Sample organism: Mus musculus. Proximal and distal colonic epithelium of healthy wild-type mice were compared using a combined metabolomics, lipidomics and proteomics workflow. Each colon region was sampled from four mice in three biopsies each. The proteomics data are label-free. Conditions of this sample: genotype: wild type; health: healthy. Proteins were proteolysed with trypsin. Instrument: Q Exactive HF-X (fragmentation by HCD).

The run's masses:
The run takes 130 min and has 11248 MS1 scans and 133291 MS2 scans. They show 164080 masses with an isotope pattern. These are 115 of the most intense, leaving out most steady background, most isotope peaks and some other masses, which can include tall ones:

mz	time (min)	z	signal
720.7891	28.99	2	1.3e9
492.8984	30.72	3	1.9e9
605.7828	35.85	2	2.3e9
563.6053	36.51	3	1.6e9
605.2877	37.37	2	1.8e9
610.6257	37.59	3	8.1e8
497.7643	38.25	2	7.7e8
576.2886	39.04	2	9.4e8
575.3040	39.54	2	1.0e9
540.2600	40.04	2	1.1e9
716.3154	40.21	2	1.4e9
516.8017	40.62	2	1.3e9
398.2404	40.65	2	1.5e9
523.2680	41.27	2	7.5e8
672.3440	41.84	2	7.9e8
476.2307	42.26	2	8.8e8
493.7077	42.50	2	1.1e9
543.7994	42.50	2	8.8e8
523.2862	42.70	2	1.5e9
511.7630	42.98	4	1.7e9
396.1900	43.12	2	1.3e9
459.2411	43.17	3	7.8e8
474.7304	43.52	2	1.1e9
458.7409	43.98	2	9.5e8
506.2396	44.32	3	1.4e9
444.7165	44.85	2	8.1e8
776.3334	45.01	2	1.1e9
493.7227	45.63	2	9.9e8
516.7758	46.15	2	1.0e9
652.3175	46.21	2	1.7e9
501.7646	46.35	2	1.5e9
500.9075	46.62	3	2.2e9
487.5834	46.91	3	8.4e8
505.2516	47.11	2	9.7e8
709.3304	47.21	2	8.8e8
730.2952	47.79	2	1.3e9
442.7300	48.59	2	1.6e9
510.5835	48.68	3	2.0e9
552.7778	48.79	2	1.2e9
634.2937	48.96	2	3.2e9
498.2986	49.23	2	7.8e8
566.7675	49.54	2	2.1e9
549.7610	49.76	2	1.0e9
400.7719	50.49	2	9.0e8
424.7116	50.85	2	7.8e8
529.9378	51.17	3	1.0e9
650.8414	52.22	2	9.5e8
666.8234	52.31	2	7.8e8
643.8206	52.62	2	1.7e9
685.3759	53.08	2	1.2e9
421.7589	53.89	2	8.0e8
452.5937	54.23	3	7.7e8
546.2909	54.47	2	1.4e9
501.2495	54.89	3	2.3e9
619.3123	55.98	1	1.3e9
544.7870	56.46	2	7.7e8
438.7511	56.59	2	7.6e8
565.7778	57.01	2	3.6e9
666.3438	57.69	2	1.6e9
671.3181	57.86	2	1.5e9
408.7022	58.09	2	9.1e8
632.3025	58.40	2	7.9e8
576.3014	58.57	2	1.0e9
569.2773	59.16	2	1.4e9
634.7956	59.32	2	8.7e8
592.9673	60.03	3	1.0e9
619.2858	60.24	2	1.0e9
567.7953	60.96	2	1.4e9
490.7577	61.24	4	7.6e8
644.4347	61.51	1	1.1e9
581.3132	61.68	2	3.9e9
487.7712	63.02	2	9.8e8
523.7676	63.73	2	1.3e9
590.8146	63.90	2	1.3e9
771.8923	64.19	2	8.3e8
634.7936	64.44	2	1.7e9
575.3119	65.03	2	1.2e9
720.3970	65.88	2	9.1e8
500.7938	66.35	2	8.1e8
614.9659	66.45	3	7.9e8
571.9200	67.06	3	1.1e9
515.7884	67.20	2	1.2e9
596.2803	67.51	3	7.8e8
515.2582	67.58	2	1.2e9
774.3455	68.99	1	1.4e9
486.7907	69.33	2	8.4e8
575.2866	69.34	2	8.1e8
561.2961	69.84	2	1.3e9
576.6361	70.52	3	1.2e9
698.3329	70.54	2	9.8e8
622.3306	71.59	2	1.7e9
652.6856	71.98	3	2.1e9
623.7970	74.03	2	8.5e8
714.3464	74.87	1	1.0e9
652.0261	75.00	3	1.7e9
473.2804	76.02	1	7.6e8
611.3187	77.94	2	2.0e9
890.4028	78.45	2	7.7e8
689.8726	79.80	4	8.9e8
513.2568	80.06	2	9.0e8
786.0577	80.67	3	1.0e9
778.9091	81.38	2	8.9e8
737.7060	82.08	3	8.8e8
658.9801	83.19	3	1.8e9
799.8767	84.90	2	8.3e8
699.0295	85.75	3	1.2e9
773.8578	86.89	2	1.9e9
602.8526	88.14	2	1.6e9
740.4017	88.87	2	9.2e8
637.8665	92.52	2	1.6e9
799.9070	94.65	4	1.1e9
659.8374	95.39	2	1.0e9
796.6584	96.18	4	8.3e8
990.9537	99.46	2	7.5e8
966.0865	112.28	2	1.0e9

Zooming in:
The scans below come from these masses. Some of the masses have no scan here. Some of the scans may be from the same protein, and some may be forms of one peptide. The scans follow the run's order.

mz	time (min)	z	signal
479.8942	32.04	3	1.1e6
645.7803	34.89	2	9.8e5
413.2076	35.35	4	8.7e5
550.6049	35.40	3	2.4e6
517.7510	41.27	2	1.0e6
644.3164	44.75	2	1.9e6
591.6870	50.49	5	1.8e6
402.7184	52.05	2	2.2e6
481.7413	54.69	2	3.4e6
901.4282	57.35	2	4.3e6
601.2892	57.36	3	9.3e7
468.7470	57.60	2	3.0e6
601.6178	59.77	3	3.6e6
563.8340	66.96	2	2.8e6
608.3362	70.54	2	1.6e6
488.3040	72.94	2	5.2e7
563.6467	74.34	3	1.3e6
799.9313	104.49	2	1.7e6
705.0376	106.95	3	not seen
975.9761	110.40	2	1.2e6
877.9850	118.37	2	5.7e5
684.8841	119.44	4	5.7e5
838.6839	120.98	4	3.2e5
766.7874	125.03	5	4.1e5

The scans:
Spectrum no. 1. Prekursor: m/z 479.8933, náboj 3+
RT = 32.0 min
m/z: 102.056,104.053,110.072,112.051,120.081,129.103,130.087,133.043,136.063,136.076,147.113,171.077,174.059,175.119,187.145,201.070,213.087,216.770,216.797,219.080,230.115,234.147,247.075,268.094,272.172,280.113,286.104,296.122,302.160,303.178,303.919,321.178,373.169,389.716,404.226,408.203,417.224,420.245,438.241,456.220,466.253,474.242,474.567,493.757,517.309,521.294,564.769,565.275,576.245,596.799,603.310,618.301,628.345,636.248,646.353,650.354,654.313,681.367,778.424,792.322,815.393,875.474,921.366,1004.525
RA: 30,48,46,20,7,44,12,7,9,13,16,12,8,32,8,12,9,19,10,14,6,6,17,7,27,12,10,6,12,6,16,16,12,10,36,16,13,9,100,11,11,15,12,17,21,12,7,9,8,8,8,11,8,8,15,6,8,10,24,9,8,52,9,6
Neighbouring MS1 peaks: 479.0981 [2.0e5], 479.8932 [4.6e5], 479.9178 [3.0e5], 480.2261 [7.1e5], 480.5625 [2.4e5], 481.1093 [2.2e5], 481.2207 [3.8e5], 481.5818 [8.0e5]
First choice: KMNSDSEELTQR
Conf.: 99%
Assignments: y1 175.119, y2 303.178, y3 404.226, y4 517.309, y5 646.353, b5 576.245, b7 792.322, b8 921.366, y5-H2O 628.345, b5-NH3^2+ 280.113, imm E 102.056, imm M 104.053
Another precursor seems to contribute: MDSTEPPYSQKR (3+, m/z 480.23): b2 247.075, y5 681.367, y6 778.424, y7 875.474, y8 1004.525

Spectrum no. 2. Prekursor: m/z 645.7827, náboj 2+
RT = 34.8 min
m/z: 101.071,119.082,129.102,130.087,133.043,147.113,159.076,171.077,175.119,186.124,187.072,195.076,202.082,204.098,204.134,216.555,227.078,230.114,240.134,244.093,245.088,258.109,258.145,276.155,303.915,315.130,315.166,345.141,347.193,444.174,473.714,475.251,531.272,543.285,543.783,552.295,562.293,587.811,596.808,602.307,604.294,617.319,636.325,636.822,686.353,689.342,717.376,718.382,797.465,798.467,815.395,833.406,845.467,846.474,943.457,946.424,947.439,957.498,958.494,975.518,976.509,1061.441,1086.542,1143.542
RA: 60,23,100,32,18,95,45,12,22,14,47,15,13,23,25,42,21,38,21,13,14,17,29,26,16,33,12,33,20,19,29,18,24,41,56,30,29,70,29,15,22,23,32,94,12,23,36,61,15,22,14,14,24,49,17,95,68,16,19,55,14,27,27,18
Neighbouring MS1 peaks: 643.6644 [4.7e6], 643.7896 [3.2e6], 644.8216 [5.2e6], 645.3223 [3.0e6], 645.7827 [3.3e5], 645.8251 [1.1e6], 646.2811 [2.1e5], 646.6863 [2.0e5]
First choice: TQDPC(cam)SAPQMR
Conf.: 99%
Assignments: y1 175.119, y4 531.272, y5 602.307, y6 689.342, y8 946.424, y8^2+ 473.714, y9 1061.441, b2 230.114, b3 345.141, imm Q 101.071, imm C(cam) 133.043
Another precursor seems to contribute: DAQEKLEQAEK (2+, m/z 644.82): y1 147.113, b2 187.072, y2 276.155, b3 315.130, y3 347.193, b4 444.174, y4 475.251, y5 604.294, y6 717.376

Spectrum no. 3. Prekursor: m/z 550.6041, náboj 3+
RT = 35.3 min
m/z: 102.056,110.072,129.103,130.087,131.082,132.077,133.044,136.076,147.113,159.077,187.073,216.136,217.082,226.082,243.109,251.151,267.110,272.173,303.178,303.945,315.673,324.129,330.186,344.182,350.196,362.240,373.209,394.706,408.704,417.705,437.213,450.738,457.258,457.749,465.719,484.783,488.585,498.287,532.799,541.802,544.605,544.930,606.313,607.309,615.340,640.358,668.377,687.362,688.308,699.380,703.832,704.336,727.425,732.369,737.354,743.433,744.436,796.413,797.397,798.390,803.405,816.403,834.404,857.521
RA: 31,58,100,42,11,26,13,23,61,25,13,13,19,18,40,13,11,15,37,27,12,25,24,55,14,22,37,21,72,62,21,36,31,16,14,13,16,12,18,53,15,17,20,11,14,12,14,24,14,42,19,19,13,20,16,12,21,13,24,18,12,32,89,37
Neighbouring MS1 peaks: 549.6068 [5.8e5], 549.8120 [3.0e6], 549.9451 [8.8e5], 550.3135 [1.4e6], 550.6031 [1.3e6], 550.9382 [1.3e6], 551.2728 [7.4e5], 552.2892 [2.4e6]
First choice: GEHLLHEPMEDSKK
Conf.: 99%
Assignments: y1 147.113, y3 362.240, y5 606.313, y6 737.354, y7 834.404, y7^2+ 417.705, y10^2+ 607.309, y12^2+ 732.369, y12^3+ 488.585, b2 187.073, b3 324.129, b4 437.213, b6 687.362, b6^2+ 344.182, b7 816.403, b7^2+ 408.704, b12^2+ 688.308, y1-H2O 129.103, y1-NH3 130.087, b7-H2O 798.390, a2 159.077, p-H2O^3+ 544.605, p-NH3^3+ 544.930, int(SK) 216.136, int(HL) 251.151, int(EH) 267.110, imm E 102.056, imm H 110.072

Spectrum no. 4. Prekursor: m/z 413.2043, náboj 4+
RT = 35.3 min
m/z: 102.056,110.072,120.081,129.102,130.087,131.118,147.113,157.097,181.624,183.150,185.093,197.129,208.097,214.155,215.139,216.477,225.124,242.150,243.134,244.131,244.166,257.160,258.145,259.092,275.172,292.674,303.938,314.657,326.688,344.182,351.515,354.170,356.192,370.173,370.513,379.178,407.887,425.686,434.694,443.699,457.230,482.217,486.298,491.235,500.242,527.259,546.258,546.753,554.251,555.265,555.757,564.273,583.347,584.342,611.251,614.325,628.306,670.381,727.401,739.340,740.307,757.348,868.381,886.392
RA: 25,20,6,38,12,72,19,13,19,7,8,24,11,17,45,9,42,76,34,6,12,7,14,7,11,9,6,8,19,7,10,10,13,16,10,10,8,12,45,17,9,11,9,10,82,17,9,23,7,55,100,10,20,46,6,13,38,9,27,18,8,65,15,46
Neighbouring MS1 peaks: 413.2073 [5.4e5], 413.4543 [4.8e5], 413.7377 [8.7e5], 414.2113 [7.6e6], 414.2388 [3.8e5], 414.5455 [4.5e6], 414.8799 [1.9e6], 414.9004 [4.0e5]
First choice: GEHLLHEPMEDSKK
Conf.: 90%
Assignments: y1 147.113, y3^2+ 181.624, y8^2+ 482.217, b6^2+ 344.182, b8^2+ 457.230, y1-H2O 129.102, y1-NH3 130.087, imm E 102.056, imm H 110.072
Another precursor seems to contribute: VGSPPLEK (2+, m/z 413.74): b2 157.097, b3 244.131, y5 583.347, y6 670.381, y7 727.401

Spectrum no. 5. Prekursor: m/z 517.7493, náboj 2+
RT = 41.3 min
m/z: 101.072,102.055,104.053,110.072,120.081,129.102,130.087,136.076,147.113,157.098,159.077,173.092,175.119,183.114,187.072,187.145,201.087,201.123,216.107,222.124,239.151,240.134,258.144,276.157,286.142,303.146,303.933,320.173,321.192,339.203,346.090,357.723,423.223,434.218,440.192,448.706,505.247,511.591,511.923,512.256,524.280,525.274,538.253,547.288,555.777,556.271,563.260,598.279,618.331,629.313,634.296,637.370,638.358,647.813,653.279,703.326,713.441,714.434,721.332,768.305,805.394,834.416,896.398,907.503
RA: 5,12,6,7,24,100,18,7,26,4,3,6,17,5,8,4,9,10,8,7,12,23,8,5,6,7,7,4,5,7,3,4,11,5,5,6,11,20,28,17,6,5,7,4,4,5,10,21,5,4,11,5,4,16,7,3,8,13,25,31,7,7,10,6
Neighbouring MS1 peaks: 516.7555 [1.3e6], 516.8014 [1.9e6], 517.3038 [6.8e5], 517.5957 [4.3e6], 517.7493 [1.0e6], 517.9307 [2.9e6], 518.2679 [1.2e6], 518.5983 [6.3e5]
First choice: EALSAEC(cam)VR
Conf.: 99%
Assignments: y1 175.119, y3 434.218, y4 563.260, y5 634.296, y6 721.332, y7 834.416, b2 201.087, y6-H2O 703.326, a1 102.055, a2 173.092

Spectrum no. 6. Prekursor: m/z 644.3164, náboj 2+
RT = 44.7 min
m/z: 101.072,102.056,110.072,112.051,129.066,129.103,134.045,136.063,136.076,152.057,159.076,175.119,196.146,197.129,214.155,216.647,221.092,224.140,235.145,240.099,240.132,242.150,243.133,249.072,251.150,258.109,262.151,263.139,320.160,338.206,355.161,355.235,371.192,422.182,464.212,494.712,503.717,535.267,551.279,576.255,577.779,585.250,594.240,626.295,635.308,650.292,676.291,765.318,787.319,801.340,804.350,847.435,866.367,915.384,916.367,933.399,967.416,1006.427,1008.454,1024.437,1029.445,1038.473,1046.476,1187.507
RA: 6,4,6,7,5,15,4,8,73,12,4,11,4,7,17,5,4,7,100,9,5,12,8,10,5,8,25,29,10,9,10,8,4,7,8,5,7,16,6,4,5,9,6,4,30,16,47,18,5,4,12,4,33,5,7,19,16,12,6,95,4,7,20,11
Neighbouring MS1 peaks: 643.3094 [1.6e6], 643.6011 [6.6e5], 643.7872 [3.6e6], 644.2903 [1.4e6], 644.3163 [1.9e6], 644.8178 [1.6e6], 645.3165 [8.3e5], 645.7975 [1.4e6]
First choice: QLLEQPDSDSR
Conf.: 99%
Assignments: y1 175.119, y2 262.151, y4 464.212, y6 676.291, y7 804.350, y8 933.399, y9 1046.476, b2 242.150, b3 355.235, y7-NH3 787.319, y8-H2O 915.384, y8-NH3 916.367, y9-NH3 1029.445, b2-H2O 224.140, b3-NH3 338.206, a1 101.072, a2 214.155, p-H2O^2+ 635.308, int(EQP) 355.161, int(LEQ) 371.192, imm E 102.056
Another precursor seems to contribute: VYGTTDDLC(cam)SR (2+, m/z 643.79): b2 263.139, b3 320.160, y3 422.182, y4 535.267, y5 650.292, y6 765.318, y7 866.367, y8 967.416, y9 1024.437, y10 1187.507

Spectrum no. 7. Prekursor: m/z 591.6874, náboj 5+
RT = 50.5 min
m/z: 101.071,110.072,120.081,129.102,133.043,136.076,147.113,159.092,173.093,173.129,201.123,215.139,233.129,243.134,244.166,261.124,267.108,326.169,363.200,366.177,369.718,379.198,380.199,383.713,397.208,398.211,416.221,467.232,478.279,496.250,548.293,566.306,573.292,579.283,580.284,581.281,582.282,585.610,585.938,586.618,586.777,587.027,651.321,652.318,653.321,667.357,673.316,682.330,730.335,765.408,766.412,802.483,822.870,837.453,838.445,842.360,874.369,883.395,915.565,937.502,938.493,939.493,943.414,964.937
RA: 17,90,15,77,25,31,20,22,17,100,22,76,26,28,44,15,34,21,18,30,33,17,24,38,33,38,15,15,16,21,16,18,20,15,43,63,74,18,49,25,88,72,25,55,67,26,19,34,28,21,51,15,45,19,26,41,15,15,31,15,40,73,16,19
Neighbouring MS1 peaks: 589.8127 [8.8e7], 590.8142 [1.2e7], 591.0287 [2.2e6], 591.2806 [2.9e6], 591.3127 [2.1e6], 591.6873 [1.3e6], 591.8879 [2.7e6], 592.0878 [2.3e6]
First choice: SISHNKVPYYINHQTQTTC(cam)WDHPK
Conf.: 90%
Assignments: y1 147.113, y2 244.166, y4 496.250, y5 682.330, y6 842.360, y7 943.414, y14^2+ 883.395, y15^2+ 964.937, y17^3+ 730.335, b2 201.123, b6 667.357, b7 766.412, b7^2+ 383.713, b10^3+ 397.208, y1-H2O 129.102, b5-H2O^2+ 261.124, a2 173.129, int(SHNK) 467.232, imm Q 101.071, imm H 110.072, imm C(cam) 133.043, imm Y 136.076, imm W 159.092

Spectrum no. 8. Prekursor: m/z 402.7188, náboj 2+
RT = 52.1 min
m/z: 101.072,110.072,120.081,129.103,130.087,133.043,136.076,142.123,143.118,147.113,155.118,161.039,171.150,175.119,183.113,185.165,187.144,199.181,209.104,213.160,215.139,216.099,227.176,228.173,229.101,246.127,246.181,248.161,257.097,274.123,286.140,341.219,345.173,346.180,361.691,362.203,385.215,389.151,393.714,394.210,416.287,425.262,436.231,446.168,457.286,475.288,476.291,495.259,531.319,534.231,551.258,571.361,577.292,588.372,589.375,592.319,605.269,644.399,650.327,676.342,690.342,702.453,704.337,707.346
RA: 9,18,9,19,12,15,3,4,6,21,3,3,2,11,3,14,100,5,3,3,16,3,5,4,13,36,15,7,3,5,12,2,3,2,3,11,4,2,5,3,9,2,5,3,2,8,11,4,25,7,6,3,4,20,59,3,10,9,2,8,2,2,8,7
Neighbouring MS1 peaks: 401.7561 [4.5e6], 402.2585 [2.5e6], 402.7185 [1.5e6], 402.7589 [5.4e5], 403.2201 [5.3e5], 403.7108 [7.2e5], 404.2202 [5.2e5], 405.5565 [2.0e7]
First choice: C(cam)LDGIVK
Conf.: 99%
Assignments: y1 147.113, y2 246.181, y4 416.287, y5 531.319, y6 644.399, b2 274.123, b3 389.151, b4 446.168, y1-H2O 129.103, y1-NH3 130.087, y2-H2O 228.173, a1 133.043, a2 246.127, p-H2O^2+ 393.714, p-NH3^2+ 394.210, int(LDG) 286.140

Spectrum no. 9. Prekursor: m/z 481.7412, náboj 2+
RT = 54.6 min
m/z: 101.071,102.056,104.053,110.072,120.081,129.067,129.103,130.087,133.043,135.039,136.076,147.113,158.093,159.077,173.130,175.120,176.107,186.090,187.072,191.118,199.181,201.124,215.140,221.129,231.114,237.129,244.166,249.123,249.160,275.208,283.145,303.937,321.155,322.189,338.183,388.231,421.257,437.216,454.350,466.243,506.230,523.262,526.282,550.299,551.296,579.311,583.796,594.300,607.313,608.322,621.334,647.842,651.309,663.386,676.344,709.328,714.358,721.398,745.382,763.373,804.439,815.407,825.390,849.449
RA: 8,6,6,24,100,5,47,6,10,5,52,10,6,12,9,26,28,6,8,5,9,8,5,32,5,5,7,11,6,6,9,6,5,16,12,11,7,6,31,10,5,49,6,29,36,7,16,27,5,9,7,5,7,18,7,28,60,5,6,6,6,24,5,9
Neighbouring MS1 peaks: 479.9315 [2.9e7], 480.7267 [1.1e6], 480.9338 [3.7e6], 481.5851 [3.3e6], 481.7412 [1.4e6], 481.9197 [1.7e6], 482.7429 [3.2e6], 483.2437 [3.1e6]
First choice: FTYYNVR
Conf.: 99%
Assignments: y1 175.120, y3 388.231, y4 551.296, y5 714.358, y6 815.407, b2 249.123, y1-NH3 158.093, b2-H2O 231.114, a2 221.129, imm F 120.081, imm Y 136.076
Another precursor seems to contribute: IAHVELADAGQYR (3+, m/z 481.59): b3 322.189, y2 338.183, b4 421.257, y3 466.243, y4 523.262, b5 550.299, y5 594.300, b6 663.386, y6 709.328, b8 849.449

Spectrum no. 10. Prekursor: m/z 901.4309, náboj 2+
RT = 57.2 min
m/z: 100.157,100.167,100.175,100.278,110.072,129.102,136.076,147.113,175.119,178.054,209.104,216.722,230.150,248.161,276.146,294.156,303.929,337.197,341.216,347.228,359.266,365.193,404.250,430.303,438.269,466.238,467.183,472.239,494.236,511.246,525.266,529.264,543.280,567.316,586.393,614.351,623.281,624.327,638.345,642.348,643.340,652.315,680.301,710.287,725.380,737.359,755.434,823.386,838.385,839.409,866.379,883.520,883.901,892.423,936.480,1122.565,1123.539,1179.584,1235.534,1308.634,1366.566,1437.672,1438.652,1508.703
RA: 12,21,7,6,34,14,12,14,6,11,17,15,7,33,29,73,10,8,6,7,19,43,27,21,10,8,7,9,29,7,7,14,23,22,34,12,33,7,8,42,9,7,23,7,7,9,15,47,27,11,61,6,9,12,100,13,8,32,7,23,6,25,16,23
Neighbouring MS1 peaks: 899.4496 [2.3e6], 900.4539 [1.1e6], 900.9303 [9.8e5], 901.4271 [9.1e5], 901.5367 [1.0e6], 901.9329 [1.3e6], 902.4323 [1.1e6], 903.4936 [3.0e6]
First choice: GVHAEEGWPNSAYGVTK
Conf.: 99%
Assignments: y1 147.113, y2 248.161, y3 347.228, y4 404.250, y5 567.316, y6 638.345, y7 725.380, y9 936.480, y10 1122.565, y11 1179.584, y12 1308.634, y13 1437.672, y14 1508.703, y15^2+ 823.386, b3 294.156, b4 365.193, b5 494.236, b6 623.281, b7 680.301, b8 866.379, b12 1235.534, y2-H2O 230.150, b3-H2O 276.146, a2 129.102, a4 337.197, a5 466.238, a8 838.385, p-H2O^2+ 892.423, int(HA) 209.104, imm H 110.072, imm Y 136.076

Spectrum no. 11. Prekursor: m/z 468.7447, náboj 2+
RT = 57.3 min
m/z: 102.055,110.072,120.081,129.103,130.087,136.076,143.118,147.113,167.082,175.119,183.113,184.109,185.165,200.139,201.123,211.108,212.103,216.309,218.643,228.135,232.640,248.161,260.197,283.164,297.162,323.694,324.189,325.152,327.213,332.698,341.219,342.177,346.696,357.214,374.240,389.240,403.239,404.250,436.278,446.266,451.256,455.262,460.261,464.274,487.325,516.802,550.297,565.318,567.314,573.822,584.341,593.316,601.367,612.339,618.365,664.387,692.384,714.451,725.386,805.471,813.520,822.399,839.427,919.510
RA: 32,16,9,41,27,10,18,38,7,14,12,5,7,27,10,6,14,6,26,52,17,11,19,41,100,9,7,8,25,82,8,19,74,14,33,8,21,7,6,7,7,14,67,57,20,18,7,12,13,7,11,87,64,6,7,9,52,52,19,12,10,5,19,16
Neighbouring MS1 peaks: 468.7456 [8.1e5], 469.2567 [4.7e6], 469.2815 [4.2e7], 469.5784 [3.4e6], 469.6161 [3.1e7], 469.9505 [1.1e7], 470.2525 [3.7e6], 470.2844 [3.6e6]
Against scan 10, the neutral mass is about 865.37 Da lighter. Shared peaks include that scan's y1, y2, y4, y5 and y7.
First choice: PNSAYGVTK
Conf.: 90%
Assignments: y1 147.113, y2 248.161, y4 404.250, y5 567.314, y7 725.386, y8 839.427, b2 212.103, y1-H2O 129.103, y1-NH3 130.087, y8-NH3 822.399, a2 184.109, imm Y 136.076

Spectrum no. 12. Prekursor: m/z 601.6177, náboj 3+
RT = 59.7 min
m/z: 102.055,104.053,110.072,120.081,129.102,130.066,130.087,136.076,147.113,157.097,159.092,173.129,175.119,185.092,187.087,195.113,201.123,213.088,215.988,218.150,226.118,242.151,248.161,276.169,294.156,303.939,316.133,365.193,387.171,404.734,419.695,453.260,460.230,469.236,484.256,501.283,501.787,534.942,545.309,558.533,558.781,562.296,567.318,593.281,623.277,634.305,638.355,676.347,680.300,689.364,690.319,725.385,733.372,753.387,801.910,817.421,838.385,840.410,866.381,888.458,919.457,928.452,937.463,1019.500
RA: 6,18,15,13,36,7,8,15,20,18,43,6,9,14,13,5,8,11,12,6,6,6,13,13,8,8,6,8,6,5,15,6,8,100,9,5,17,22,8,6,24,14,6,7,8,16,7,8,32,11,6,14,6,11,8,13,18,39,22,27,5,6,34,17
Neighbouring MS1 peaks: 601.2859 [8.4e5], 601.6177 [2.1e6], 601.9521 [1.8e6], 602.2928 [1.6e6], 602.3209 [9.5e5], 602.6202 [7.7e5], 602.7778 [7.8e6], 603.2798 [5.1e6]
Compared with scan 10, the neutral mass is about 0.98 Da heavier. Shared peaks include that scan's b6, b7, b8, y1, y2, y5, y6 and y7. Shifted by that mass: scan 10's y9 to 937.463.
First choice: GVHAEEGWPN(deam)SAYGVTK
Conf.: 99%
Assignments: y1 147.113, y2 248.161, y5 567.318, y6 638.355, y7 725.385, y8 840.410, y9 937.463, y9^2+ 469.236, b2 157.097, b3 294.156, b4 365.193, b6 623.277, b7 680.300, b8 866.381, y1-NH3 130.087, y9-H2O 919.457, y9-H2O^2+ 460.230, a2 129.102, a8 838.385, int(VT-CO) 173.129, int(PN(deam)-CO) 185.092, int(VT) 201.123, int(PN(deam)) 213.088, imm E 102.055, imm H 110.072, imm Y 136.076, imm W 159.092

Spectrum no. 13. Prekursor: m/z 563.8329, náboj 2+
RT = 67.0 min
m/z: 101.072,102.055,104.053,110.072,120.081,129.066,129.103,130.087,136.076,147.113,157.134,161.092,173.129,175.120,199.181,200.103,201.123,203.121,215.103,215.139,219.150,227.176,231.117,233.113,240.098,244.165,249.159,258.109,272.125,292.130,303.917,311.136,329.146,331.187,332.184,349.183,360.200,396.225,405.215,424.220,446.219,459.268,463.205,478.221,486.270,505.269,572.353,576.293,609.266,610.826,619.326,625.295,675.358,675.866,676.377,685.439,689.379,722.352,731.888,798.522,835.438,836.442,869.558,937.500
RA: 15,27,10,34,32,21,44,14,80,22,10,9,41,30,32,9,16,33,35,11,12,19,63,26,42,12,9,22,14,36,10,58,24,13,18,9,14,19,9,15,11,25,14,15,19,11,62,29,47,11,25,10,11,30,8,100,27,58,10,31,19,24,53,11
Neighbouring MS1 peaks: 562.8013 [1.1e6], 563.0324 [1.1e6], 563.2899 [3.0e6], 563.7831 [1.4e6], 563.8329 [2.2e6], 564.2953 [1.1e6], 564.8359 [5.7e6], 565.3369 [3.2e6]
First choice: EQAIILVNAR
Conf.: 99%
Assignments: y1 175.120, y3 360.200, y4 459.268, y5 572.353, y6 685.439, y7 798.522, y8 869.558, b2 258.109, b3 329.146, b2-H2O 240.098, b3-H2O 311.136, b4-H2O 424.220, a1 102.055, imm Q 101.072
Another precursor seems to contribute: GAYLLMESSR (2+, m/z 563.78): b2 129.066, b3 292.130, y3 349.183, b4 405.215, y5 609.266, y6 722.352, y7 835.438

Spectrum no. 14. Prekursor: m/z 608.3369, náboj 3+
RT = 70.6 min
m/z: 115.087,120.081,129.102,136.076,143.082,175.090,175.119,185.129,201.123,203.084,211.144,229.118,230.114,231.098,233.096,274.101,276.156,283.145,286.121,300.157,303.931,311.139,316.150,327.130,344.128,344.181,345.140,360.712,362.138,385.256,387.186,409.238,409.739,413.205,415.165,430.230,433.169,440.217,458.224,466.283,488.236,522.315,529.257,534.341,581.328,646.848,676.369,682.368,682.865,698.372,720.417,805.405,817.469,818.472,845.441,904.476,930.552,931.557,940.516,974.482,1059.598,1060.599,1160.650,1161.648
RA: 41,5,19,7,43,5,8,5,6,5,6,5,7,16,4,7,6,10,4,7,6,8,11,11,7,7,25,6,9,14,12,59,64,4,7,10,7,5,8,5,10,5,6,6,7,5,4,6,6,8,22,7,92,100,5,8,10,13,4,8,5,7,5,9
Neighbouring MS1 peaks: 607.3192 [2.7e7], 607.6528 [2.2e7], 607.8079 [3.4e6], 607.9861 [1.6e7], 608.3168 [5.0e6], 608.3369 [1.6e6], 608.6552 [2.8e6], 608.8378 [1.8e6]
First choice: no confident match

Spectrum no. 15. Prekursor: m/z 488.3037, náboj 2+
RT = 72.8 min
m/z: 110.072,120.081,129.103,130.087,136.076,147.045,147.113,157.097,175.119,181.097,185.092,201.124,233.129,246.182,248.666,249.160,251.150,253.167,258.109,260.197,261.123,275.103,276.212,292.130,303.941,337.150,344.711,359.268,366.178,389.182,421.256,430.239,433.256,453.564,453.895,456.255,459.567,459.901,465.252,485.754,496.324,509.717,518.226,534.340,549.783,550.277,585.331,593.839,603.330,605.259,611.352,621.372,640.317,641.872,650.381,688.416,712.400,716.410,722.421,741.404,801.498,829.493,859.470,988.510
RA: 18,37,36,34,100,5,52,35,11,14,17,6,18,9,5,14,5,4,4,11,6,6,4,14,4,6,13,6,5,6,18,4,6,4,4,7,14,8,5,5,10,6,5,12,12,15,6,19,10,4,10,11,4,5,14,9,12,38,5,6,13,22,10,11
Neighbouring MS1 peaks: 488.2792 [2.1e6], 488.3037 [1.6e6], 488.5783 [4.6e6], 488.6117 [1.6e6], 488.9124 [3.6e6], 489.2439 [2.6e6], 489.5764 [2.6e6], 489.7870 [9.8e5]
First choice: ALRDFLLK
Conf.: 90%
Assignments: y1 147.113, y2 260.197, b4 456.255, b5 603.330, b6 716.410, b7 829.493, y1-H2O 129.103, y1-NH3 130.087, a6 688.416, a7 801.498, imm F 120.081
Another precursor seems to contribute: SPYQEFTDHLVK (3+, m/z 488.58): b2 185.092, y2 246.182, y3 359.268, y4 496.324, b5 605.259, y5 611.352, y6 712.400, y7 859.470, y8 988.510

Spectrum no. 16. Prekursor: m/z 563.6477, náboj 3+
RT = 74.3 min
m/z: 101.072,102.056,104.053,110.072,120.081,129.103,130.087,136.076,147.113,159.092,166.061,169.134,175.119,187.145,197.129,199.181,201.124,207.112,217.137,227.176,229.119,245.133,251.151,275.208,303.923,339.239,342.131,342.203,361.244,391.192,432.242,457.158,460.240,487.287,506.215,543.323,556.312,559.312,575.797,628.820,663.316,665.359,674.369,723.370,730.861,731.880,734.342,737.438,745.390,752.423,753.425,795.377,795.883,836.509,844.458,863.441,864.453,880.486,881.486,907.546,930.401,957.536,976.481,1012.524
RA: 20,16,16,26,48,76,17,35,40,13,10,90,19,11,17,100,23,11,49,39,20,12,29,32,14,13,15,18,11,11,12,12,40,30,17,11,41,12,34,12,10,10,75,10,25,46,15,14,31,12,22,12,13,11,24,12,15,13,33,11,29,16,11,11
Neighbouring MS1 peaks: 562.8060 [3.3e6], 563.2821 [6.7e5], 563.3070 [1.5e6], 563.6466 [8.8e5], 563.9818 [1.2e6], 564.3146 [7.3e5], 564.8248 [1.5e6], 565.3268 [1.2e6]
First choice: LLDPEDVAVHLPDKK
Conf.: 99%
Assignments: y1 147.113, y2 275.208, y4 487.287, y6 737.438, y7 836.509, y8 907.546, y12^2+ 674.369, y13^2+ 731.880, b2 227.176, b3 342.203, y1-H2O 129.103, y1-NH3 130.087, y12-H2O^2+ 665.359, y13-NH3^2+ 723.370, a2 199.181, int(DPE) 342.131, int(DPED) 457.158, imm E 102.056, imm H 110.072

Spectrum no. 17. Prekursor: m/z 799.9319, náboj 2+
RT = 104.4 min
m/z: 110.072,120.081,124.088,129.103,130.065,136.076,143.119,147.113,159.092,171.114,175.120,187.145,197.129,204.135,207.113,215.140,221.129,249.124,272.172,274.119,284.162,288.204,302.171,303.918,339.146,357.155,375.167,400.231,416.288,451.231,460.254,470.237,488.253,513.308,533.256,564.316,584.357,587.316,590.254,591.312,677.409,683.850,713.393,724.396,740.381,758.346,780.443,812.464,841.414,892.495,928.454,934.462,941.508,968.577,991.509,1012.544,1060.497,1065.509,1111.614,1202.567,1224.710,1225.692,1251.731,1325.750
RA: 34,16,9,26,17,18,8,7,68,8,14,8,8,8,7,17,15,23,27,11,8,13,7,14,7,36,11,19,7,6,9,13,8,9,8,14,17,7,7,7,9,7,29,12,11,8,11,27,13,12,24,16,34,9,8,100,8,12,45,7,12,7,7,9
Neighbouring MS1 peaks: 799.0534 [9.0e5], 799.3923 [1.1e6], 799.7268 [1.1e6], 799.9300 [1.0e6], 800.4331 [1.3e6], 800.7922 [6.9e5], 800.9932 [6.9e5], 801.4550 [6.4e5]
First choice: WSTLVAEVEALQPR
Conf.: 99%
Assignments: y1 175.120, y2 272.172, y3 400.231, y4 513.308, y5 584.357, y6 713.393, y7 812.464, y8 941.508, y9 1012.544, y10 1111.614, y11 1224.710, y12 1325.750, b2 274.119, b3 375.167, b4 488.253, b5 587.316, b3-H2O 357.155, b4-H2O 470.237, a4 460.254, int(VA-CO) 143.119, int(VA) 171.114, int(TL-CO) 187.145, int(TL-H2O) 197.129, int(TL) 215.140, int(STL-H2O) 284.162, int(STL) 302.171, imm W 159.092

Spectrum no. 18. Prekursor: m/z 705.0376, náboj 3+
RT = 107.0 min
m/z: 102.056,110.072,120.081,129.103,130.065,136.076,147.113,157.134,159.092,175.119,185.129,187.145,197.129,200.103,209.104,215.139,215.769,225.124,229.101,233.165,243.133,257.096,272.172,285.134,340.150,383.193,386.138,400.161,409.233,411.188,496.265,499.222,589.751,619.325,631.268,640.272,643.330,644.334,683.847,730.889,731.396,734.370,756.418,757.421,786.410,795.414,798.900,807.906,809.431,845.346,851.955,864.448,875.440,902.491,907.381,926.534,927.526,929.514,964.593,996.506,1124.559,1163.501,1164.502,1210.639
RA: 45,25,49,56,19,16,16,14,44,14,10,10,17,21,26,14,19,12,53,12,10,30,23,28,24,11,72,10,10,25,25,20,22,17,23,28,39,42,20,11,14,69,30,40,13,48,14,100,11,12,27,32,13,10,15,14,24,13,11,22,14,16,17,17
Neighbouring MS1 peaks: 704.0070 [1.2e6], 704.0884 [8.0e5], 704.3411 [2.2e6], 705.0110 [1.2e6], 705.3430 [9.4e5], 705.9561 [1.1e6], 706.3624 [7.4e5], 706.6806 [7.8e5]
First choice: (pyro)-QLDAIEETIKEKEEWLR
Conf.: 90%
Assignments: y1 175.119, y11^2+ 730.889, y12^2+ 795.414, y13^2+ 851.955, b2 225.124, b3 340.150, b4 411.188, y12-H2O^2+ 786.410, a2 197.129, a4 383.193, imm E 102.056, imm W 159.092, y11^2+ isotope 731.396

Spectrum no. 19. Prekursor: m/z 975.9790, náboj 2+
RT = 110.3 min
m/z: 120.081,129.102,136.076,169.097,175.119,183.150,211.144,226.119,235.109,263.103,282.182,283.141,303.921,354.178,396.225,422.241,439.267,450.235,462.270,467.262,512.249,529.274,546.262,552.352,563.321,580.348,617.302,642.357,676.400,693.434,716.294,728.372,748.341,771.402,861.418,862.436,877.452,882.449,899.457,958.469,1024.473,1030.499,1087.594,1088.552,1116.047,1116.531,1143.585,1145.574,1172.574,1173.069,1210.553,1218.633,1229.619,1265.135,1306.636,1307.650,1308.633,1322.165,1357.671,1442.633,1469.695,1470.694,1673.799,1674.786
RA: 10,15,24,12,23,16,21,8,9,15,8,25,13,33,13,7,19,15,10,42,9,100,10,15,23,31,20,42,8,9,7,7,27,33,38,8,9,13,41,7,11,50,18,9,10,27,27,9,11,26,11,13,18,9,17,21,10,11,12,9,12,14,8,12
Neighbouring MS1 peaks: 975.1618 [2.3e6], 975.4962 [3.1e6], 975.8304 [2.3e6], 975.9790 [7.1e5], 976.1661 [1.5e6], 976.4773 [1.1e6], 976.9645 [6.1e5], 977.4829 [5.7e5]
First choice: DFIDNQMLLLMAQQDR
Conf.: 99%
Assignments: y1 175.119, y4 546.262, y5 617.302, y6 748.341, y7 861.418, y9 1087.594, y10 1218.633, b2 263.103, b6-NH3 716.294, a2 235.109, imm F 120.081

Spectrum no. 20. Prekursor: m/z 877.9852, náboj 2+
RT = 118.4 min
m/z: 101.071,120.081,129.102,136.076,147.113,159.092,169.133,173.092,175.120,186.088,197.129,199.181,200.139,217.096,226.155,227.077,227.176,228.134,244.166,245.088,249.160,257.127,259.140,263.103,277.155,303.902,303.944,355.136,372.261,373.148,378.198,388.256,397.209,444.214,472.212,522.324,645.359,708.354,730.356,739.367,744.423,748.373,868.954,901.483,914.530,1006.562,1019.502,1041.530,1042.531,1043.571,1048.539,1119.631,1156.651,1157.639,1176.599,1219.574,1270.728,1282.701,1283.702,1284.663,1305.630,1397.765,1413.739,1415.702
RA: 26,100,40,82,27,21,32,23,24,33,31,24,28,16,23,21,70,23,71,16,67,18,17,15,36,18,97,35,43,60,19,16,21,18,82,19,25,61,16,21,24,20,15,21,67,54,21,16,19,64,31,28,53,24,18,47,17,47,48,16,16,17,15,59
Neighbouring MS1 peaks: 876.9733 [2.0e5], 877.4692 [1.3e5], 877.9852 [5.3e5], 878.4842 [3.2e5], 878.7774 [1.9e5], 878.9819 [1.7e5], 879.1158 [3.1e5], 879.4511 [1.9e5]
First choice: GQATQLLEGLVQELQK
Conf.: 90%
Assignments: y1 147.113, y3 388.256, y5 645.359, y6 744.423, y8 914.530, y9 1043.571, y10 1156.651, b2 186.088, b3 257.127, y1-H2O 129.102, imm Q 101.071

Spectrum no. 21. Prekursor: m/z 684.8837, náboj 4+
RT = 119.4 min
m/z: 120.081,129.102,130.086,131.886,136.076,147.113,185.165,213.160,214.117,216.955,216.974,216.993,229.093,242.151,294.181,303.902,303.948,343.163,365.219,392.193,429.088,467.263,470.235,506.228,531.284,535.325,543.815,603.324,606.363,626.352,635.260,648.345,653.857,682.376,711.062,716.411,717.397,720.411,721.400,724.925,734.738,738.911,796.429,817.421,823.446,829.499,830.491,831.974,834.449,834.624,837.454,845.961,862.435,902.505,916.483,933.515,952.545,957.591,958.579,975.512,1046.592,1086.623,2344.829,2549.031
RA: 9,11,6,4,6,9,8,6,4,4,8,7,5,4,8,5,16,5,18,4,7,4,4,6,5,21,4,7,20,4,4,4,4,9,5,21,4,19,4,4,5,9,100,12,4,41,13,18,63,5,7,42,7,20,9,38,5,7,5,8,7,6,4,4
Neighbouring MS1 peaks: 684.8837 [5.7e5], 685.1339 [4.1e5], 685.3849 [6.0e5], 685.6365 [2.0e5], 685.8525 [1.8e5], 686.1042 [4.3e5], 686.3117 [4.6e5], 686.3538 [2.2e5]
Compared with scan 15, the neutral mass is about 1760.91 Da heavier. Recurring here: scan 15's b5, b6, b7 and y1.
First choice: ALRDFLLKEYGGLDVLVNNAGIAFK
Conf.: 99%
Assignments: y1 147.113, y2 294.181, y3 365.219, y5 535.325, y6 606.363, y7 720.411, y8 834.449, y9 933.515, y9^2+ 467.263, y10 1046.592, b5 603.324, b6 716.411, b7 829.499, b8 957.591, b9 1086.623, b9^2+ 543.815, b11^2+ 653.857, b12^2+ 682.376, b13^2+ 738.911, b14^2+ 796.429, b14^3+ 531.284, b15^2+ 845.961, b16^2+ 902.505, b19^3+ 711.062, b20^3+ 734.738, y1-H2O 129.102, y1-NH3 130.086, y8-NH3 817.421, y9-NH3 916.483, b15-NH3^2+ 837.454, int(VL-CO) 185.165, int(VL) 213.160, int(VN) 214.117, int(NN) 229.093, int(AGI) 242.151, int(GGLD) 343.163, imm F 120.081, imm Y 136.076

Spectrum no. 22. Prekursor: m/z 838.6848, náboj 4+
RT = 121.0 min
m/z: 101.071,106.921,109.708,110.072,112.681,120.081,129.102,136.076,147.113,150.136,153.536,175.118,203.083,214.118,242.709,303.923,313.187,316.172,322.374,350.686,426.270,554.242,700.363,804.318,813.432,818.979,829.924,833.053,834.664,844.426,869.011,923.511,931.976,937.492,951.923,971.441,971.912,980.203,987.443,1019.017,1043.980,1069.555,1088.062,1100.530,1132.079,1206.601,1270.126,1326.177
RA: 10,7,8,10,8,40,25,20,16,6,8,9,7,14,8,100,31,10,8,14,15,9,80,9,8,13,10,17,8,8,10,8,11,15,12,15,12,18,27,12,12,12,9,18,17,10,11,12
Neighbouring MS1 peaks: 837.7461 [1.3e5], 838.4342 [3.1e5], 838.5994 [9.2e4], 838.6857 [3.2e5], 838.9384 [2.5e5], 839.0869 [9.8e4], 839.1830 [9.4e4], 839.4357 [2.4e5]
First choice: ESLGELDKQLTTYLTDRIDAFQ(deam)LPQEAQK
Conf.: 45%
Could also be: ESLGELDKQLTTYLTDRIDAFQLPQEAQK as its M+1 isotope 40%
Either deamidation, or the instrument picked a heavier isotope.
Assignments for the leading candidate: y1 147.113, y6 700.363, y6^2+ 350.686, y16^2+ 937.492, y17^2+ 1019.017, y18^2+ 1069.555, b20^2+ 1132.079, b22^2+ 1270.126, y1-H2O 129.102, b19-NH3^2+ 1088.062, imm Q 101.071, imm F 120.081, imm Y 136.076

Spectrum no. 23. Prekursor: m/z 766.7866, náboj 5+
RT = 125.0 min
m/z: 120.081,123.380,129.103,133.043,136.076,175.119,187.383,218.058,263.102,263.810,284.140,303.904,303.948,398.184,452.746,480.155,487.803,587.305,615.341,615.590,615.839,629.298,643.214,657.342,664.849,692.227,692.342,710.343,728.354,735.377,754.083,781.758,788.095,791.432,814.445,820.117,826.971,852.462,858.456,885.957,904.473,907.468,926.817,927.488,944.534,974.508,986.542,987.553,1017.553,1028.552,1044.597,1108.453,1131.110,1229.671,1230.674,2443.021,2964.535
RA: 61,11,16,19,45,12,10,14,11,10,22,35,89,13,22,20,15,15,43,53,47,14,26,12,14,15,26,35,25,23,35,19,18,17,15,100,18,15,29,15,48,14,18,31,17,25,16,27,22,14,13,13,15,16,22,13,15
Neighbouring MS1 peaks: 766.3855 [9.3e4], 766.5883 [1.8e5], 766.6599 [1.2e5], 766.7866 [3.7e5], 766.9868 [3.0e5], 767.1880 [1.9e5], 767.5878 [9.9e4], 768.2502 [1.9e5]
First choice: AGSSPQTVYC(cam)GFDPTGDSLHVGHLLTLLGLFHFQR as its M+2 isotope
Conf.: 90%
Assignments: y1 175.119, y4 587.305, y7 904.473, y7^2+ 452.746, y8 1017.553, y16^2+ 944.534, y18^2+ 1044.597, y20^3+ 754.083, y22^2+ 1229.671, y22^3+ 820.117, y23^3+ 858.456, y24^3+ 907.468, b7 629.298, b8 728.354, b11 1108.453, b8-H2O 710.343, int(C(cam)GFD) 480.155, imm F 120.081, imm C(cam) 133.043, imm Y 136.076

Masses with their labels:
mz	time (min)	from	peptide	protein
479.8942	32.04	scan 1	KMNSDSEELTQR	Utrn
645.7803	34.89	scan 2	TQDPC(cam)SAPQMR	Utrn
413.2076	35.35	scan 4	GEHLLHEPMEDSKK	Utrn
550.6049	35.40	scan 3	GEHLLHEPMEDSKK	Utrn
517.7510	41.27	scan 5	EALSAEC(cam)VR	Yars2
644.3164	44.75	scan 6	QLLEQPDSDSR	Utrn
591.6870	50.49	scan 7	SISHNKVPYYINHQTQTTC(cam)WDHPK	Utrn
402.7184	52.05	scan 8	C(cam)LDGIVK	Fnbp1
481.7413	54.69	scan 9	FTYYNVR	Ssh3
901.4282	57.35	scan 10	GVHAEEGWPNSAYGVTK	Cbr1
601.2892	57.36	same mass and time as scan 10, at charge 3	GVHAEEGWPNSAYGVTK	Cbr1
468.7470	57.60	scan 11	PNSAYGVTK	Cbr1
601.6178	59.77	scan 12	GVHAEEGWPN(deam)SAYGVTK	Cbr1
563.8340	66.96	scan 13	EQAIILVNAR	Utrn
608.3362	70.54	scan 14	unlabelled	-
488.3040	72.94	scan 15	ALRDFLLK	Cbr1
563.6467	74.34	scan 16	LLDPEDVAVHLPDKK	Utrn
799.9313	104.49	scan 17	WSTLVAEVEALQPR	Utrn
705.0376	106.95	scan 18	(pyro)-QLDAIEETIKEKEEWLR	Utrn
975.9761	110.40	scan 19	DFIDNQMLLLMAQQDR	Ssh3
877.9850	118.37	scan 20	GQATQLLEGLVQELQK	Stat5a
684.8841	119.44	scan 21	ALRDFLLKEYGGLDVLVNNAGIAFK	Cbr1
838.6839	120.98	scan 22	ESLGELDKQLTTYLTDRIDAFQ(deam)LPQEAQK (uncertain)	Utrn
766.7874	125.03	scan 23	AGSSPQTVYC(cam)GFDPTGDSLHVGHLLTLLGLFHFQR as its M+2 isotope	Yars2

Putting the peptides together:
- Scans 1, 2, 3, 4, 6, 7, 13, 16, 17, 18 and 22: 10 peptides of Utrophin (Utrn, E9Q6R7). These scans cover residues 227-241, 609-620, 806-822, 1351-1379, 1709-1718, 1816-1829, 2065-2078, 2186-2196, 2819-2842 and 3349-3359 of its 3430 residues.
- Scans 5 and 23: 2 peptides of Tyrosine--tRNA ligase, mitochondrial (Yars2, Q8BYL4). These scans cover residues 64-98 and 125-133 of its 472 residues.
- Scans 9 and 19: 2 peptides of Protein phosphatase Slingshot homolog 3 (Ssh3, Q8K330). These scans cover residues 310-325 and 370-376 of its 649 residues.
- Scans 10, 11, 12, 15 and 21: 4 peptides of Carbonyl reductase [NADPH] 1 (Cbr1, P48758). These scans cover residues 72-96 and 182-198 of its 277 residues.